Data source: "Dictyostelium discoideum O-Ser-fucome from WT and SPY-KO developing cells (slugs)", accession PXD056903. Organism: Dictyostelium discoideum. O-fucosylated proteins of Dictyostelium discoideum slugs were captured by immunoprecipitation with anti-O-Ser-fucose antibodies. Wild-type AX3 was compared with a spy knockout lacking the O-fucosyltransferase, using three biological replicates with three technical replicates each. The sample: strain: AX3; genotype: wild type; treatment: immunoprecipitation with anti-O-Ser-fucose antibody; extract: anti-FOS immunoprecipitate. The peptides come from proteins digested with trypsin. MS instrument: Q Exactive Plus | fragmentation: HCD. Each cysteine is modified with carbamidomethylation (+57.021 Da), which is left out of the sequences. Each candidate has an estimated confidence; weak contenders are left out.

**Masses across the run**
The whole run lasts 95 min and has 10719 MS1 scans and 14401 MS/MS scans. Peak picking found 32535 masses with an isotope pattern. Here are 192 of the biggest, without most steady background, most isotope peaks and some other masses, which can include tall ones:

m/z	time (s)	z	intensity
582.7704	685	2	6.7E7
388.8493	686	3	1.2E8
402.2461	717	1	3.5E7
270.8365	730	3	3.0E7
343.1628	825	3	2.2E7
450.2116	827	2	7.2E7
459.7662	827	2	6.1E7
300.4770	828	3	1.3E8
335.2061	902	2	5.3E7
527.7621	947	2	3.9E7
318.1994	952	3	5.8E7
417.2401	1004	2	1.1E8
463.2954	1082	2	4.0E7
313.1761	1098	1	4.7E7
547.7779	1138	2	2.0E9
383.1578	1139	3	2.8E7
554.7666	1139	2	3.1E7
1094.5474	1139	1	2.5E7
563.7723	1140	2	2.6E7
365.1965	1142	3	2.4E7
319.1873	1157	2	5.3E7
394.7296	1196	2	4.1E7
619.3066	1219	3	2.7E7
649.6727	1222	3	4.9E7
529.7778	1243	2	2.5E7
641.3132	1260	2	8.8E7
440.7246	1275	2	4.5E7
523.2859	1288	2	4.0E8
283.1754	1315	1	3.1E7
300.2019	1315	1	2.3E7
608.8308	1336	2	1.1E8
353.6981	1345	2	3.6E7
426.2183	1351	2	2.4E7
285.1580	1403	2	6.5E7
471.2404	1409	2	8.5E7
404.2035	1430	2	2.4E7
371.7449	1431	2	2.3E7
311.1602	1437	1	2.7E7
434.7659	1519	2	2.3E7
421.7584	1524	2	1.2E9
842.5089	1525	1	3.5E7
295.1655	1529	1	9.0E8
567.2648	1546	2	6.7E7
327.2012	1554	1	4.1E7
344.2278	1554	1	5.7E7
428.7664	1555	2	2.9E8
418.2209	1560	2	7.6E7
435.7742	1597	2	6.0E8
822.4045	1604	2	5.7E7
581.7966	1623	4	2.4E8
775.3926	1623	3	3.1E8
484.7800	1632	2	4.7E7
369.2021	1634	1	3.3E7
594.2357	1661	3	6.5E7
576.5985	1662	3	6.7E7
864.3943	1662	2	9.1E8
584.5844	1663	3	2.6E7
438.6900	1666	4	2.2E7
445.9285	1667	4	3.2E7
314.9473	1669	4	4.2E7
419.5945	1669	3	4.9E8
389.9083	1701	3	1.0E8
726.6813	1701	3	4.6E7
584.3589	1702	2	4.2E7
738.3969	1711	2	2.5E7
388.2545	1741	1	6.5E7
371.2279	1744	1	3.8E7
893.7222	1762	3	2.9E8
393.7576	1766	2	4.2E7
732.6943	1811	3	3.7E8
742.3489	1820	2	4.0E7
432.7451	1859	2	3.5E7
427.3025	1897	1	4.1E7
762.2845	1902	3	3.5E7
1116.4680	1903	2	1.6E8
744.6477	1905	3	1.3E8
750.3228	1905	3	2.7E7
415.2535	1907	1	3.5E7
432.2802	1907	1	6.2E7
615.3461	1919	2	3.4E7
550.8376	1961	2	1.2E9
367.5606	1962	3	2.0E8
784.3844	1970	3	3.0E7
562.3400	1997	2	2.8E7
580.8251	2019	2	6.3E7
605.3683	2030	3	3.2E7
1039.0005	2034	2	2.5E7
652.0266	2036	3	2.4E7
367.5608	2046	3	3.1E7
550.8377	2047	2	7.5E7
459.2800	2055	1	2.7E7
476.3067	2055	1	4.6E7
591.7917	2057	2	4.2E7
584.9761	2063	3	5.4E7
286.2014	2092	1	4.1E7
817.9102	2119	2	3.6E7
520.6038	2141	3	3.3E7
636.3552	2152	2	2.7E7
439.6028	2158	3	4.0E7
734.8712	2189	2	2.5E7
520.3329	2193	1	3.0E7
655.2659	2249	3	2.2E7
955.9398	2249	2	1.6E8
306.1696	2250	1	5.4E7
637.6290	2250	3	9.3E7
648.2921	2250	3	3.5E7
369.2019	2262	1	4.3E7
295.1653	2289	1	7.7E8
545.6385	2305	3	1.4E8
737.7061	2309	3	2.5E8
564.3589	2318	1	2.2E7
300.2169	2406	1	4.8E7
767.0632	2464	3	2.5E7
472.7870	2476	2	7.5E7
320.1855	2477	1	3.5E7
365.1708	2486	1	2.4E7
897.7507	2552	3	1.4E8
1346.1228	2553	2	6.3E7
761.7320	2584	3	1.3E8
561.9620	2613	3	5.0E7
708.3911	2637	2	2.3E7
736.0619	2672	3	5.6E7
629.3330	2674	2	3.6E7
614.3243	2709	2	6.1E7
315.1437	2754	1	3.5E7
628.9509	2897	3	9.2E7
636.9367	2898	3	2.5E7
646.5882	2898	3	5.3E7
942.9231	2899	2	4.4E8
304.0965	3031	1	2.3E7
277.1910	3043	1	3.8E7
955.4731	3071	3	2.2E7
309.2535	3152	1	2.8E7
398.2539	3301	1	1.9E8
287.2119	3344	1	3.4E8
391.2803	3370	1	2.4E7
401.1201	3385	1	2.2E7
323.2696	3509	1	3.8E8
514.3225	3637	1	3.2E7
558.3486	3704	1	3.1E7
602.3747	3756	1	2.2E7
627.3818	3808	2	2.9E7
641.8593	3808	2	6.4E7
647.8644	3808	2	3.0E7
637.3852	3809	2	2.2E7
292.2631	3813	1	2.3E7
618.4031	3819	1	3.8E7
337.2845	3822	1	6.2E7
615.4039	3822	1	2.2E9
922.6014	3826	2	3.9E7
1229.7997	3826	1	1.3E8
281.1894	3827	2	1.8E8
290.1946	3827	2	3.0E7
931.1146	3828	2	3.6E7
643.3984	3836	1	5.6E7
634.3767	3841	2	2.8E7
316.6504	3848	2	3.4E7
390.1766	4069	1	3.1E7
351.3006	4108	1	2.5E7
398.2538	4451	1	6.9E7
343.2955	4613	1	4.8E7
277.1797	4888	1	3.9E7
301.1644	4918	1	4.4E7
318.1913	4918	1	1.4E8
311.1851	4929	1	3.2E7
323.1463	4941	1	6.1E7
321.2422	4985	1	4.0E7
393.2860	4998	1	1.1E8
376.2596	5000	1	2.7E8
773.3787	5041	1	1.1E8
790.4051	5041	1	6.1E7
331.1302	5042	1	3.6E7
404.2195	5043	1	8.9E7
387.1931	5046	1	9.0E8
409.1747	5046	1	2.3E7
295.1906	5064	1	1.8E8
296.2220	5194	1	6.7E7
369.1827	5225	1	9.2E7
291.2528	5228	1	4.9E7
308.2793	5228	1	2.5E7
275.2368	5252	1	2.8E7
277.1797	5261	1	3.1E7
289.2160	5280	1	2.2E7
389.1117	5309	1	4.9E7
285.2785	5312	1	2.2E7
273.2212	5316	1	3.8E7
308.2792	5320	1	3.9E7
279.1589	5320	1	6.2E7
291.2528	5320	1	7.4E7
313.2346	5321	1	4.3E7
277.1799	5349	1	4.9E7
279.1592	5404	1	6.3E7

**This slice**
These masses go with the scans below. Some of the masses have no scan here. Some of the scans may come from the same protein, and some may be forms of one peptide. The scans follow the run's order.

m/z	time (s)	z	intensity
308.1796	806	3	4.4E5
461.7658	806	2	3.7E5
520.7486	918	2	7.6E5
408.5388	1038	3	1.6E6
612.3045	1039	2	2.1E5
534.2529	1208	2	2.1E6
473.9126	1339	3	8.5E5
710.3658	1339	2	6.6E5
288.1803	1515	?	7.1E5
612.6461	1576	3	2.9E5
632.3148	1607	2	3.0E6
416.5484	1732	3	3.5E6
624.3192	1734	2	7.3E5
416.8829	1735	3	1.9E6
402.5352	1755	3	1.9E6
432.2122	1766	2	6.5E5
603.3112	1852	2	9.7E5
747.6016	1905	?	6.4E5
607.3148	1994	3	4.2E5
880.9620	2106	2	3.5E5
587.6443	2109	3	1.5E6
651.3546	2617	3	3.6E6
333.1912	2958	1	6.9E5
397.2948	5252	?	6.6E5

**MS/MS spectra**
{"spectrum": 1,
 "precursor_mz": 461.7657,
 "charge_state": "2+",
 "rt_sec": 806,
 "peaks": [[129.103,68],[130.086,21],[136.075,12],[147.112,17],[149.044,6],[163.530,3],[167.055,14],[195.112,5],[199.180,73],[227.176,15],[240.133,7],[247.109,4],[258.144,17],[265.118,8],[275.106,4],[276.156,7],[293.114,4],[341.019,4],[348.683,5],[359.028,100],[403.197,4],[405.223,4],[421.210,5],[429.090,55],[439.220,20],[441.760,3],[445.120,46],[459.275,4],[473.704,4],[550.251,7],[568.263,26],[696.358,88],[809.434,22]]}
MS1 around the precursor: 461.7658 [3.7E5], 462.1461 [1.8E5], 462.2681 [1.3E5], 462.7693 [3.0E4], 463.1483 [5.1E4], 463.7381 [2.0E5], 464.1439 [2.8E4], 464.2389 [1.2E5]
Candidates, best first:
1) IIKEYEK	confident
From: V-type proton ATPase subunit E (vatE, O00780)
Explained peaks: y5 = 696.36, a2 = 199.18, y1-H2O = 129.10, y4 = 568.26, y6 = 809.43, y1-NH3 = 130.09, y3 = 439.22, y1 = 147.11, y2-H2O = 258.14, b2 = 227.18, Imm-Y = 136.08, internal EY-CO = 265.12, y4-H2O = 550.25, y2 = 276.16, y3-H2O = 421.21, y5++ = 348.68, y6++ = 405.22, internal EY = 293.11

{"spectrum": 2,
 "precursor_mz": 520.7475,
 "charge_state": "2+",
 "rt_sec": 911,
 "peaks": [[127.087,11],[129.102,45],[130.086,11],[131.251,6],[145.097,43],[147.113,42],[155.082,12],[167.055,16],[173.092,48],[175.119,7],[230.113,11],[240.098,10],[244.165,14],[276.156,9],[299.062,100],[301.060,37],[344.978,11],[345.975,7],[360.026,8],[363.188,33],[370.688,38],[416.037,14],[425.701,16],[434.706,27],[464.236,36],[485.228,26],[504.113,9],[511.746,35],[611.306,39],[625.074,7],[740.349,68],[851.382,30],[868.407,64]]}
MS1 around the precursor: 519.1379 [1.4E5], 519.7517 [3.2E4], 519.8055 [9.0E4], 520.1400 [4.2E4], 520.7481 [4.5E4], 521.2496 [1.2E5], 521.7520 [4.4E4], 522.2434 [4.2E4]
Candidates, best first:
1) ATQEFTSEK	confident
From: V-type proton ATPase subunit E (vatE, O00780)
Explained peaks: y6 = 740.35, y7 = 868.41, b2 = 173.09, y1-H2O = 129.10, a2 = 145.10, y1 = 147.11, y5 = 611.31, y4 = 464.24, prec-H2O++ = 511.75, y3 = 363.19, y7-NH3 = 851.38, y7++ = 434.71, y8++ = 485.23, y7-H2O++ = 425.70, b2-H2O = 155.08, internal TQ = 230.11, y1-NH3 = 130.09, y2 = 276.16

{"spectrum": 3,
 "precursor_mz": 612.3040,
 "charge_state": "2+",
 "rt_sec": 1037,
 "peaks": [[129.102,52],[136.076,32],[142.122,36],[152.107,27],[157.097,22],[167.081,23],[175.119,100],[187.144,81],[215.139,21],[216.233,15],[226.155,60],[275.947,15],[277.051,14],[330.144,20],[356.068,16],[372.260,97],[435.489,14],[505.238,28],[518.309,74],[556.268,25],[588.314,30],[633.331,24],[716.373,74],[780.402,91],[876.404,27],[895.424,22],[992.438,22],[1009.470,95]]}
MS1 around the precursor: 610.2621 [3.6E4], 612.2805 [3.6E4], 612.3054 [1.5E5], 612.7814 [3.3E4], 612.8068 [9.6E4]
Candidates, best first:
1) LTNDFDTNKR	confident
From: Small ribosomal subunit protein eS17 (rps17, P42520)
Explained peaks: y1 = 175.12, y8 = 1009.47, y6 = 780.40, a2 = 187.14, y4 = 518.31, y8++ = 505.24, y5 = 633.33, y8-NH3 = 992.44, y7 = 895.42, b2 = 215.14

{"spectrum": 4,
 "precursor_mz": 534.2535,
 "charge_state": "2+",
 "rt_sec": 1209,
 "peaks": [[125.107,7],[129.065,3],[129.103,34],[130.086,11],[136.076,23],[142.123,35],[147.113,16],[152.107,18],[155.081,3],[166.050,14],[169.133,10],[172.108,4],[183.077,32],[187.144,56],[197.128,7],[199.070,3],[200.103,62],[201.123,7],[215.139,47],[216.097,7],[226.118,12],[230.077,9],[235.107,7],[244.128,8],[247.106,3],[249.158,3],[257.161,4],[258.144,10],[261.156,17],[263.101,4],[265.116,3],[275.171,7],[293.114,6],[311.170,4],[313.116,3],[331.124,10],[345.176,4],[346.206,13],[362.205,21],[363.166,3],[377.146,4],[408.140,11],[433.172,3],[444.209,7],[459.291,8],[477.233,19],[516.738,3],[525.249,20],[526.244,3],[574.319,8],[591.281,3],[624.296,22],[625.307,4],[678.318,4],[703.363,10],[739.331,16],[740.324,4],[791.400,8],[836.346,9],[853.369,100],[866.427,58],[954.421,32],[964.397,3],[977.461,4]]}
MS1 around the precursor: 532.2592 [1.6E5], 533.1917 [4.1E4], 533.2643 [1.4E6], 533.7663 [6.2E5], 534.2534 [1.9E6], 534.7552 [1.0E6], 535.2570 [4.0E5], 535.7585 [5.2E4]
Against scan 3, this peptide measures about 156.10 Da lighter. Recurring here: that scan's b2. Shifted by that mass: scan 3's y4 to 362.21 (y3 here), y5 to 477.23 (y4 here), y6 to 624.30 (y5 here), y7 to 739.33 (y6 here), y8 to 853.37 (y7 here).
Candidates, best first:
1) LTNDFDTNK	confident
From: Small ribosomal subunit protein eS17 (rps17, P42520)
Explained peaks: y7 = 853.37, a2 = 187.14, b2 = 215.14, y1-H2O = 129.10, y8 = 954.42, y5 = 624.30, y3 = 362.21, prec-H2O++ = 525.25, y4 = 477.23, y2 = 261.16, y6 = 739.33, y1 = 147.11, y1-NH3 = 130.09, internal TND = 331.12, internal ND = 230.08, y7-NH3 = 836.35, y2-NH3 = 244.13, internal TN = 216.10, internal DF-CO = 235.11, b4 = 444.21, b2-H2O = 197.13, internal NDF = 377.15, b3-H2O = 311.17, internal DF = 263.10, y3-NH3 = 345.18, internal TND-H2O = 313.12, b5 = 591.28

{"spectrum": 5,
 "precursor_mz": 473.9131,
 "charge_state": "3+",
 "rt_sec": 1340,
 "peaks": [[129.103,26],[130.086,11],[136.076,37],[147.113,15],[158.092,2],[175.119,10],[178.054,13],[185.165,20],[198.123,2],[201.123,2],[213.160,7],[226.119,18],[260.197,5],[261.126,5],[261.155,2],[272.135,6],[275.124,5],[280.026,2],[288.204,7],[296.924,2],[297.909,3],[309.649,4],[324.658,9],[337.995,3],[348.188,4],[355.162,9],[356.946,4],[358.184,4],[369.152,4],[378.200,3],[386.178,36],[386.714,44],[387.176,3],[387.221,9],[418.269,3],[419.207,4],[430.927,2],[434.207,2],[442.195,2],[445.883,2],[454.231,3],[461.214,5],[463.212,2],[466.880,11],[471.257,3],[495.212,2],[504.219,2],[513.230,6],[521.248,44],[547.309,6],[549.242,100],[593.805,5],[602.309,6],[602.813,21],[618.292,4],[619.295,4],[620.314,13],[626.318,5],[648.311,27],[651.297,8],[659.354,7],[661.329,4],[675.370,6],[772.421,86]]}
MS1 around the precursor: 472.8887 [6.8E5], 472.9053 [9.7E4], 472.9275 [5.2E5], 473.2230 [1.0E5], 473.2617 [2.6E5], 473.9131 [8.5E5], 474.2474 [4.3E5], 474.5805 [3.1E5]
Candidates, best first:
1) RDNYVPQESAIK	confident
From: Small ribosomal subunit protein eS17 (rps17, P42520)
Explained peaks: b4 = 549.24, y7 = 772.42, y7++ = 386.71, a4 = 521.25, Imm-Y = 136.08, b3 = 386.18, b5 = 648.31, y1-H2O = 129.10, internal PQ = 226.12, y1 = 147.11, a5 = 620.31, y1-NH3 = 130.09, internal PQE = 355.16, b5++ = 324.66, y5 = 547.31, internal PQESA = 513.23, y6 = 675.37, b2 = 272.14, b4++ = 275.12, y2 = 260.20, internal PQESAI = 626.32, b3-NH3 = 369.15, a3 = 358.18, internal VPQE = 454.23, y7-NH3++ = 378.20, y4 = 418.27, internal PQ-CO = 198.12, internal PQES = 442.20, y4-NH3++ = 201.12
Probable co-eluting peptide: KLDNM[+15.9949]FTSDSNK (3+, m/z 472.55): y2 = 261.16, y3 = 348.19, y4 = 463.21, b4 = 471.26, b5 = 618.29, y6 = 651.30

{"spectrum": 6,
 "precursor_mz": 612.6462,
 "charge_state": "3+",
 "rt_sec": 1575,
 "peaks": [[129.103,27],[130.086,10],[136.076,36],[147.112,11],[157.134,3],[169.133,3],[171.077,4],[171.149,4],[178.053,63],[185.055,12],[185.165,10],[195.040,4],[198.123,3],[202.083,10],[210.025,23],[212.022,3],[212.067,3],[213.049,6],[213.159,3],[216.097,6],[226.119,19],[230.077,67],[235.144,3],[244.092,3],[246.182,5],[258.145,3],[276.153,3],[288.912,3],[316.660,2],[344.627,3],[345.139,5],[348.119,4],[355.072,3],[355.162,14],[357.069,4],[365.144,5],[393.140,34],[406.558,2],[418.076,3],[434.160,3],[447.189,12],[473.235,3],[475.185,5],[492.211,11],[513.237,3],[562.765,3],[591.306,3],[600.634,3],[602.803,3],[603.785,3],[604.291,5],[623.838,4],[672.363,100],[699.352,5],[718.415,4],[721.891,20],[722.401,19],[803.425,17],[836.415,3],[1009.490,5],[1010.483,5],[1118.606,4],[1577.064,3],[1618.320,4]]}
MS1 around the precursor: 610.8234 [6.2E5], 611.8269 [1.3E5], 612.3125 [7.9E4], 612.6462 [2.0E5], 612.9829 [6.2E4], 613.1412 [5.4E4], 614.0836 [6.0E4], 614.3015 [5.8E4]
Candidates, best first:
1) DNYVPQESAIKTNEVK with an M+1 precursor	confident
From: Small ribosomal subunit protein eS17 (rps17, P42520)
Explained peaks: y12++ = 672.36, b2 = 230.08, Imm-Y = 136.08, b3 = 393.14, y1-H2O = 129.10, y13++ = 721.89, internal PQ = 226.12, y14++ = 803.43, internal PQE = 355.16, b4 = 492.21, y1 = 147.11, y1-NH3 = 130.09, a2 = 202.08, internal TN = 216.10, b2-NH3 = 213.05, y2 = 246.18, a3 = 365.14, b4-NH3 = 475.19, internal QES = 345.14, y10 = 1118.61, y6 = 718.42, y11++ = 623.84, b2-H2O = 212.07, internal KTNE = 473.24, internal NE = 244.09, internal PQ-CO = 198.12

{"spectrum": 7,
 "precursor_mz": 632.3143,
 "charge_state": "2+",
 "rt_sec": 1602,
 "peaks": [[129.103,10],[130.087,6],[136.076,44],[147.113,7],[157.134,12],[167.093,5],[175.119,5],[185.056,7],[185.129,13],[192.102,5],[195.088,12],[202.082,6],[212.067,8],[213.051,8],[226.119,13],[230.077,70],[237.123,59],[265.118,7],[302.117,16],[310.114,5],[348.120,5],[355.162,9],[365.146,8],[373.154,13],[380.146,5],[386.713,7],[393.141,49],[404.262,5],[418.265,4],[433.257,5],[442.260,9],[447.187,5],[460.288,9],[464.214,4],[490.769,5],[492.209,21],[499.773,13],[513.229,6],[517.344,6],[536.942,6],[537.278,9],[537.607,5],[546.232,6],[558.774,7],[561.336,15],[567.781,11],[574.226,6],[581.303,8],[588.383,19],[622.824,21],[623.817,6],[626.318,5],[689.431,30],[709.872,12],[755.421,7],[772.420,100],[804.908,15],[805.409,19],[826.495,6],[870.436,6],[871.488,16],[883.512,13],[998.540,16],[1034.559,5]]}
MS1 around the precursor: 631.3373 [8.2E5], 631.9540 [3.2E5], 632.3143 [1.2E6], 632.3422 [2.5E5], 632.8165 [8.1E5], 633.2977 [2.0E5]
Relative to scan 5, the neutral mass is about 156.10 Da lighter. Shared peaks include that scan's y1, y4, y7 and y7++. Shifted by that mass: that scan's b3 to 230.08 (b2 here), b4 to 393.14 (b3 here), b5 to 492.21 (b4 here).
Candidates, best first:
1) DNYVPQESAIK	confident
From: Small ribosomal subunit protein eS17 (rps17, P42520)
Explained peaks: y7 = 772.42, b2 = 230.08, b3 = 393.14, Imm-Y = 136.08, b4 = 492.21, y8 = 871.49, internal PQ = 226.12, internal AI = 185.13, internal AI-CO = 157.13, y1-H2O = 129.10, internal PQE = 355.16, b2-NH3 = 213.05, b2-H2O = 212.07, a3 = 365.15, y1 = 147.11, y7++ = 386.71, y1-NH3 = 130.09, a2 = 202.08, internal PQESA = 513.23, y9 = 1034.56, internal PQESAI = 626.32, y4 = 418.27, a4 = 464.21

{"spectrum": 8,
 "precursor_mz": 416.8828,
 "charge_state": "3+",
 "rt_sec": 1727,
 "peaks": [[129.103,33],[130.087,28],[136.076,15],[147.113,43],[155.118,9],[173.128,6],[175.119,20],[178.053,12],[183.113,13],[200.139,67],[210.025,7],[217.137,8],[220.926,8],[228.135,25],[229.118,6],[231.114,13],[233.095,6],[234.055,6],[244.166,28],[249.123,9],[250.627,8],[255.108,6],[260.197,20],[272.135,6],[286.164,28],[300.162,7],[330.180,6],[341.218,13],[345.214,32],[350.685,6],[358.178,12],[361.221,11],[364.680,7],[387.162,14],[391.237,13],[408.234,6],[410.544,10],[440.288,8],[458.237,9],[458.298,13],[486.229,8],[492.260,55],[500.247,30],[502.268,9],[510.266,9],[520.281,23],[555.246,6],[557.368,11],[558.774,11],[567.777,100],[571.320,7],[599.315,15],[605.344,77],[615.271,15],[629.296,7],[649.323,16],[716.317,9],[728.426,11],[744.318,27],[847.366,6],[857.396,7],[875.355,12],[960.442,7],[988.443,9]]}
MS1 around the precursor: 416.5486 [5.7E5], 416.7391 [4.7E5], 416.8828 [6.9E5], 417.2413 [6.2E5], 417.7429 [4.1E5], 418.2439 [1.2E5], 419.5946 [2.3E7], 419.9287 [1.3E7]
Candidates, best first:
1) IDRDVEEMLK with an M+1 precursor	confident
From: Small ribosomal subunit protein eS17 (rps17, P42520)
Explained peaks: y9++ = 567.78, y1 = 147.11, y1-H2O = 129.10, b4 = 500.25, y1-NH3 = 130.09, y4 = 520.28, y2 = 260.20, y5 = 649.32, b5 = 599.32, internal DRD = 387.16, y3 = 391.24, y9-H2O++ = 558.77, prec-H2O+++ = 410.54, y8++ = 510.27, b8 = 988.44, y4-H2O = 502.27, internal DRDV = 486.23, b4++ = 250.63, b6++ = 364.68, a5 = 571.32, a8 = 960.44, b7 = 857.40, b5++ = 300.16, b2 = 229.12

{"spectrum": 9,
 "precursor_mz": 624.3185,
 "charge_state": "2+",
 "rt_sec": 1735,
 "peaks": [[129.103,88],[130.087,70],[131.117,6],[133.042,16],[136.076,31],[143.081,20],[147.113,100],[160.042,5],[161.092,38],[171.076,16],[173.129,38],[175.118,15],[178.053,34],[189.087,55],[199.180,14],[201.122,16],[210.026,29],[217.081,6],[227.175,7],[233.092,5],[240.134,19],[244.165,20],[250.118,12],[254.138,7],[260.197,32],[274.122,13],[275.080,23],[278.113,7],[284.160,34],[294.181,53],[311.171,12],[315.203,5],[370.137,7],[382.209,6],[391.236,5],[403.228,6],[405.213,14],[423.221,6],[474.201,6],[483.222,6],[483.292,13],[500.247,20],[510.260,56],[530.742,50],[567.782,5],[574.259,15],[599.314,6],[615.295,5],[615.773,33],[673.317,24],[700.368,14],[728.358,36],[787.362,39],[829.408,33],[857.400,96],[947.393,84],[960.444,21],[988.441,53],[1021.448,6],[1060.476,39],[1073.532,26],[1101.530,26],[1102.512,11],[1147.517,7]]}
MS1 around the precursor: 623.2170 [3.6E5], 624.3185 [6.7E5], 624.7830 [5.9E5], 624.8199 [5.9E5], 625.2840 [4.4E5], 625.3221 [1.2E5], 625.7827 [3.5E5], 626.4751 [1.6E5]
Candidates, best first:
1) IDRDVEEMLK	confident
From: Small ribosomal subunit protein eS17 (rps17, P42520)
Explained peaks: y1 = 147.11, b7 = 857.40, y1-H2O = 129.10, y1-NH3 = 130.09, y8++ = 510.26, b8 = 988.44, b6 = 728.36, a7 = 829.41, y2 = 260.20, a9 = 1073.53, b9 = 1101.53, a8 = 960.44, b4 = 500.25, a2 = 201.12, a6 = 700.37, b4-NH3 = 483.22, b5 = 599.31, y3 = 391.24, y9++ = 567.78

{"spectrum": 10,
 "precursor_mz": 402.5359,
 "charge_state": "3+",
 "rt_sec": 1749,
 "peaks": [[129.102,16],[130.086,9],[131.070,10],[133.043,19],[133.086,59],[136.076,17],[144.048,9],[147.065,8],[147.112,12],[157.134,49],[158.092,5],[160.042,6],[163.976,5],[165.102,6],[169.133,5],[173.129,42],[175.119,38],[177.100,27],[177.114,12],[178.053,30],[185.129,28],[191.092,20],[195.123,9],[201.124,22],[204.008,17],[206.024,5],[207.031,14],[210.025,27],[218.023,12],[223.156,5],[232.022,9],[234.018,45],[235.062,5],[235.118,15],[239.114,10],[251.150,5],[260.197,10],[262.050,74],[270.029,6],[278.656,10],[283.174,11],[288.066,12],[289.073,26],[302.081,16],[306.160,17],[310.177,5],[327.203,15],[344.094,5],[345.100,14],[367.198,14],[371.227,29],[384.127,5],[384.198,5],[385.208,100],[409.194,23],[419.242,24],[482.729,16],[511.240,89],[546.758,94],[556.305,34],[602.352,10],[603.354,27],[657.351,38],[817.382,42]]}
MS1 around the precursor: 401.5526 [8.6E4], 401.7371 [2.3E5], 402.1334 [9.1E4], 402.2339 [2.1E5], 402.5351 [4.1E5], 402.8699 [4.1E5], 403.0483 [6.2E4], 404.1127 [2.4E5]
Candidates, best first:
1) IAGFCTHLMR	confident
From: Small ribosomal subunit protein eS17 (rps17, P42520)
Explained peaks: y9++ = 546.76, y8++ = 511.24, a2 = 157.13, y6 = 817.38, y5 = 657.35, y1 = 175.12, y4 = 556.31, b2 = 185.13, y3 = 419.24, y6++ = 409.19, Imm-C(cam) = 133.04, y2 = 306.16, y7++ = 482.73, y4++ = 278.66, y1-NH3 = 158.09

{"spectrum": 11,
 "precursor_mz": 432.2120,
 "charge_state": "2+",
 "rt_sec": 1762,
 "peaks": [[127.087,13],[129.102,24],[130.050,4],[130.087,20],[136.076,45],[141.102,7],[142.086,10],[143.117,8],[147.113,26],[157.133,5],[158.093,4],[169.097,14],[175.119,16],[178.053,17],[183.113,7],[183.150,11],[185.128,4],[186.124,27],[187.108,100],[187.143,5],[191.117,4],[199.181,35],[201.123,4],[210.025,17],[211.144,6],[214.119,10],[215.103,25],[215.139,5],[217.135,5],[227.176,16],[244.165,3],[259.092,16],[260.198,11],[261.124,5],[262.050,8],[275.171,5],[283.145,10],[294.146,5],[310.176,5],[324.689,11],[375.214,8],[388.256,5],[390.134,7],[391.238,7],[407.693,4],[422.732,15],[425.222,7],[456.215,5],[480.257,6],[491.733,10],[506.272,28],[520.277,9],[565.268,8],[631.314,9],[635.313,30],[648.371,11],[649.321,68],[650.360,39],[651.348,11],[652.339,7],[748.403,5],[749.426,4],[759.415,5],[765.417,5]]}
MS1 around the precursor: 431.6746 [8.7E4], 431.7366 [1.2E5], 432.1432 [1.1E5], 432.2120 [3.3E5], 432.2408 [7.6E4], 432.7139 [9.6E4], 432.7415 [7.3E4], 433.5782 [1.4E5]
Against scan 9, this peptide measures about 384.21 Da lighter. Shared peaks include that scan's y1, y2 and y3. Moved by the same mass: scan 9's b5 to 215.10 (b2 here).
Candidates, best first:
1) DVEEMLK	confident
From: Small ribosomal subunit protein eS17 (rps17, P42520)
Explained peaks: a2 = 187.11, y5 = 649.32, y1 = 147.11, b2 = 215.10, y1-H2O = 129.10, y1-NH3 = 130.09, y2 = 260.20, y5-H2O = 631.31, y4 = 520.28, y3 = 391.24, internal EEM = 390.13

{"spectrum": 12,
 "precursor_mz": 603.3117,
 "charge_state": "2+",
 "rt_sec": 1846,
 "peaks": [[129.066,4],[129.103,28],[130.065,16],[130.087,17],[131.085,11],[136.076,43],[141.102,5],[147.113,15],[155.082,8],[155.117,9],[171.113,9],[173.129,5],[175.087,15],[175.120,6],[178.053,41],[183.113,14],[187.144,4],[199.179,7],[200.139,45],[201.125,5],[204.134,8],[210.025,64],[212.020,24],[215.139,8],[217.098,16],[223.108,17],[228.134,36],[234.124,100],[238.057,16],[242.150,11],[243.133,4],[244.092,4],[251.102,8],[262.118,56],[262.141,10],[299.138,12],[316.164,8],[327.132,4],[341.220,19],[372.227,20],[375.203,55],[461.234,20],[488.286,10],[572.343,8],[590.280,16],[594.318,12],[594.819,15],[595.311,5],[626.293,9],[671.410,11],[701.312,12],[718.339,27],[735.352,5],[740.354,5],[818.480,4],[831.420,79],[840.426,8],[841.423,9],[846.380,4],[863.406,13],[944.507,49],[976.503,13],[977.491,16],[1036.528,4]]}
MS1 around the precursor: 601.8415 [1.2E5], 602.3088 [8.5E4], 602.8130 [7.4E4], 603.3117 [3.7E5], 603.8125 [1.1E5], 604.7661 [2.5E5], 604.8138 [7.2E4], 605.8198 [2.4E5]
Candidates, best first:
1) NFILQEAQDK	confident
From: V-type proton ATPase subunit E (vatE, O00780)
Explained peaks: a2 = 234.12, y7 = 831.42, b2 = 262.12, b3 = 375.20, y8 = 944.51, y1-H2O = 129.10, y6 = 718.34, y4 = 461.23, y1-NH3 = 130.09, y5 = 590.28, y1 = 147.11, y6-NH3 = 701.31, internal LQ = 242.15, b4 = 488.29, y2 = 262.14, internal QD = 244.09

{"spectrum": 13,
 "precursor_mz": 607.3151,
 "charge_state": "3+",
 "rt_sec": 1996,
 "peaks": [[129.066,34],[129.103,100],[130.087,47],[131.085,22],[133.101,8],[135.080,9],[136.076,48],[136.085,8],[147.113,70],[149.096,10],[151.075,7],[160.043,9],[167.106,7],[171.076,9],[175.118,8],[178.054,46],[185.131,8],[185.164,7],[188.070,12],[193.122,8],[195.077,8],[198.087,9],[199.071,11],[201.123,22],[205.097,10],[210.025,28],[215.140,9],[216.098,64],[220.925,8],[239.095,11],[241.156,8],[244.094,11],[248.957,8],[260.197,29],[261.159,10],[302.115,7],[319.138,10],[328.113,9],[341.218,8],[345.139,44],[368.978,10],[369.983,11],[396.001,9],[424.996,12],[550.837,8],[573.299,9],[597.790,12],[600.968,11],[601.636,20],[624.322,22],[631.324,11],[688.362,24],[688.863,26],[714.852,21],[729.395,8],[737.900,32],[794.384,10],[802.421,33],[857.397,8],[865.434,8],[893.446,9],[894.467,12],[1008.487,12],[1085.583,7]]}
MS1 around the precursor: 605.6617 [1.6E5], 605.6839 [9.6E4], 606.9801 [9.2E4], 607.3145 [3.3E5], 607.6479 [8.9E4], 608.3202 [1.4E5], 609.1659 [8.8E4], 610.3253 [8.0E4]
Candidates, best first:
1) TNEVKIDRDVEEMLK with an M+1 precursor	confident
From: Small ribosomal subunit protein eS17 (rps17, P42520)
Explained peaks: y1-H2O = 129.10, y1 = 147.11, b2 = 216.10, y1-NH3 = 130.09, b3 = 345.14, y13++ = 802.42, y12++ = 737.90, y2 = 260.20, y11++ isotope = 688.86, y11++ = 688.36, y10++ = 624.32, b12++ = 714.85, b2-NH3 = 199.07, y14+++ = 573.30, b2-H2O = 198.09, b3-NH3 = 328.11

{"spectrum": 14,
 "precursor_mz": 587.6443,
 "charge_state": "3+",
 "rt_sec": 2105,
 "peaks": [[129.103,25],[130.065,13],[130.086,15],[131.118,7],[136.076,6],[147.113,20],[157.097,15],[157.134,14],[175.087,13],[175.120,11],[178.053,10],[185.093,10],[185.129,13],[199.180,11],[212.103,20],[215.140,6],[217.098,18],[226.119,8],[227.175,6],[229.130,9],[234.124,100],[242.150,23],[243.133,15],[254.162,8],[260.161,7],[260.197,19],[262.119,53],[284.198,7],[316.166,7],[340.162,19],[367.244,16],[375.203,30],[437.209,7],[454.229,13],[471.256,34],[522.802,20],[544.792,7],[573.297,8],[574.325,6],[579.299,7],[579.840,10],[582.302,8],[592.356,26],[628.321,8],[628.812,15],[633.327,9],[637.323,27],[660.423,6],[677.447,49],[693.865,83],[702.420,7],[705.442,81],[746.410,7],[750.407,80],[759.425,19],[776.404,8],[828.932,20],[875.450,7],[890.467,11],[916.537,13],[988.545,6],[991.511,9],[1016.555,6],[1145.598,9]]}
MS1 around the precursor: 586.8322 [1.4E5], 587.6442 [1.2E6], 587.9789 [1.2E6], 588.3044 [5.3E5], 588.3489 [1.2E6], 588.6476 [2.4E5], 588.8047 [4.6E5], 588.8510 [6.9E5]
Relative to scan 12, this peptide measures about 555.30 Da heavier. Recurring here: that scan's b2, b3 and y1.
Candidates, best first:
1) NFILQEAQDKANEIK	confident
From: V-type proton ATPase subunit E (vatE, O00780)
Explained peaks: a2 = 234.12, y12++ = 693.87, y13++ = 750.41, b2 = 262.12, b4-NH3 = 471.26, b3 = 375.20, y11++ = 637.32, y1-H2O = 129.10, internal LQ = 242.15, y1 = 147.11, y2 = 260.20, y1-NH3 = 130.09, y11-NH3++ = 628.81, internal EI = 243.13, internal IL-CO = 199.18, y10++ = 573.30, y11-H2O++ = 628.32, y6 = 702.42, internal EI-CO = 215.14, y5 = 574.33, internal IL = 227.18
Probable co-eluting peptide: RPLPQIPNQL (2+, m/z 588.35): b2 = 254.16, y2 = 260.16, b3 = 367.24, b5 = 592.36, b6 = 705.44, b8 = 916.54

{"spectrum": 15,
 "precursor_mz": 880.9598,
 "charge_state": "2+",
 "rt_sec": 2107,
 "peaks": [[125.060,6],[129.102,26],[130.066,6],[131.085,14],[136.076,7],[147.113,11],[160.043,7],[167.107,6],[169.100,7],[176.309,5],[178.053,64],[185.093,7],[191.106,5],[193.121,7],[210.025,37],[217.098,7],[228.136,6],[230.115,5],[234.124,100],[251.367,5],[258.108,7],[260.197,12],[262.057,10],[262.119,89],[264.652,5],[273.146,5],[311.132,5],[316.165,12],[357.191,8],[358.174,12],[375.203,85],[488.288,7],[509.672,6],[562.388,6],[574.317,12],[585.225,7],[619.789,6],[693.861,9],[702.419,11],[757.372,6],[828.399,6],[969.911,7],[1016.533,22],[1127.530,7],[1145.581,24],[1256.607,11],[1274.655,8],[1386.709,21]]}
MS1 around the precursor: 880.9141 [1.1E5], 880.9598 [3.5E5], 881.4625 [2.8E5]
The same neutral mass as scan 14, in a different charge state and at about the same time. Shared peaks include that scan's b2, b3, y1, y2, y5, y6 and y12++.
Candidates, best first:
1) NFILQEAQDKANEIK	confident
From: V-type proton ATPase subunit E (vatE, O00780)
Explained peaks: a2 = 234.12, b2 = 262.12, b3 = 375.20, y1-H2O = 129.10, y10 = 1145.58, y9 = 1016.53, y12 = 1386.71, y2 = 260.20, b3-NH3 = 358.17, y5 = 574.32, y11-NH3 = 1256.61, y6 = 702.42, y1 = 147.11, y12++ = 693.86, b3-H2O = 357.19, internal QE = 258.11, b4 = 488.29, internal QE-CO = 230.12

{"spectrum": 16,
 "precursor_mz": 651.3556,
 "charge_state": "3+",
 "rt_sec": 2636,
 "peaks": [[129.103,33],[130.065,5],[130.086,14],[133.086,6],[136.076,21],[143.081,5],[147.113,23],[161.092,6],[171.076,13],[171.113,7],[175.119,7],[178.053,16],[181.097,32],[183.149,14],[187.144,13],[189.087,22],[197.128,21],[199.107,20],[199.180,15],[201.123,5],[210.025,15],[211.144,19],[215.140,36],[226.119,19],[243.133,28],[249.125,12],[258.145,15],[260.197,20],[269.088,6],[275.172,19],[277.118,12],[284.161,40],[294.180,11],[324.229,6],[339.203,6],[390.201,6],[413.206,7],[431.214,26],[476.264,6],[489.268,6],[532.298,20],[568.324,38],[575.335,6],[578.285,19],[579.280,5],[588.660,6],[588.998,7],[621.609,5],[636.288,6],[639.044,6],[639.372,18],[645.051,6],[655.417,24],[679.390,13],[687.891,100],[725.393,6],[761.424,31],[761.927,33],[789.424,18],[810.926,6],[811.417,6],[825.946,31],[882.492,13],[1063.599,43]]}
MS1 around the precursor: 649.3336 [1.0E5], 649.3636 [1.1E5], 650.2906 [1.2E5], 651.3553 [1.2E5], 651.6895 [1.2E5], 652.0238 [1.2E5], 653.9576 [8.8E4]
Candidates, best first:
1) STLEFPTIPQIHVVDQK	confident
From: Small ribosomal subunit protein eS17 (rps17, P42520)
Explained peaks: y12++ = 687.89, y9 = 1063.60, b3-H2O = 284.16, internal TL = 215.14, y13++ isotope = 761.93, y1-H2O = 129.10, internal PT-H2O = 181.10, y13++ = 761.42, y14++ = 825.95, internal LE = 243.13, b4 = 431.21, y1 = 147.11, b2 = 189.09, internal TL-H2O = 197.13, y9++ = 532.30, internal PT = 199.11, b5 = 578.29, internal IP = 211.14, internal PQ = 226.12, y2 = 275.17, y11++ = 639.37, y2-NH3 = 258.15, internal IP-CO = 183.15, y1-NH3 = 130.09, y12-NH3++ = 679.39, y15++ = 882.49, b2-H2O = 171.08, internal TL-CO = 187.14, internal EF-CO = 249.13, internal EF = 277.12, b4-H2O = 413.21, y15+++ isotope = 589.00, internal PT-CO = 171.11, a2 = 161.09, internal PQIHV = 575.34, y4 = 489.27, internal PQIH = 476.26, y3 = 390.20, internal IPQ = 339.20, y15+++ = 588.66, y6 = 725.39

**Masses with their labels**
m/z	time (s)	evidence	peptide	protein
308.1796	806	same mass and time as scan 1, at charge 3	IIKEYEK	vatE
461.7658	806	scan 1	IIKEYEK	vatE
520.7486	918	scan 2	ATQEFTSEK	vatE
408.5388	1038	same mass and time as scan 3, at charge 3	LTNDFDTNKR	rps17
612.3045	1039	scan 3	LTNDFDTNKR	rps17
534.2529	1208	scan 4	LTNDFDTNK	rps17
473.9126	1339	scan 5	RDNYVPQESAIK	rps17
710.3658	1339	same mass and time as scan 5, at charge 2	RDNYVPQESAIK	rps17
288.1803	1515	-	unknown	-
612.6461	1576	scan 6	DNYVPQESAIKTNEVK with an M+1 precursor	rps17
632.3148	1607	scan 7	DNYVPQESAIK	rps17
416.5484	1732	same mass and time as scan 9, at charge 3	IDRDVEEMLK	rps17
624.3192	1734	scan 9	IDRDVEEMLK	rps17
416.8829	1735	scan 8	IDRDVEEMLK with an M+1 precursor	rps17
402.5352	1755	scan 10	IAGFCTHLMR	rps17
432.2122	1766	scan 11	DVEEMLK	rps17
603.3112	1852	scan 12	NFILQEAQDK	vatE
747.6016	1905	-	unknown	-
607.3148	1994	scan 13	TNEVKIDRDVEEMLK with an M+1 precursor	rps17
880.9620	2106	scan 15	NFILQEAQDKANEIK	vatE
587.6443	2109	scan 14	NFILQEAQDKANEIK	vatE
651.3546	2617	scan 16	STLEFPTIPQIHVVDQK	rps17
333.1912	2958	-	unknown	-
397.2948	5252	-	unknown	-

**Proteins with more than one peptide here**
- Scans 1, 2, 12, 14 and 15: 4 peptides of V-type proton ATPase subunit E (vatE, O00780). These scans cover residues 15-29, 32-40 and 51-57 of its 233 residues.
- Scans 3, 4, 5, 6, 7, 8, 9, 10, 11, 13 and 16: 10 peptides of Small ribosomal subunit protein eS17 (rps17, P42520). These scans cover residues 24-33, 50-59 and 81-124 of its 135 residues.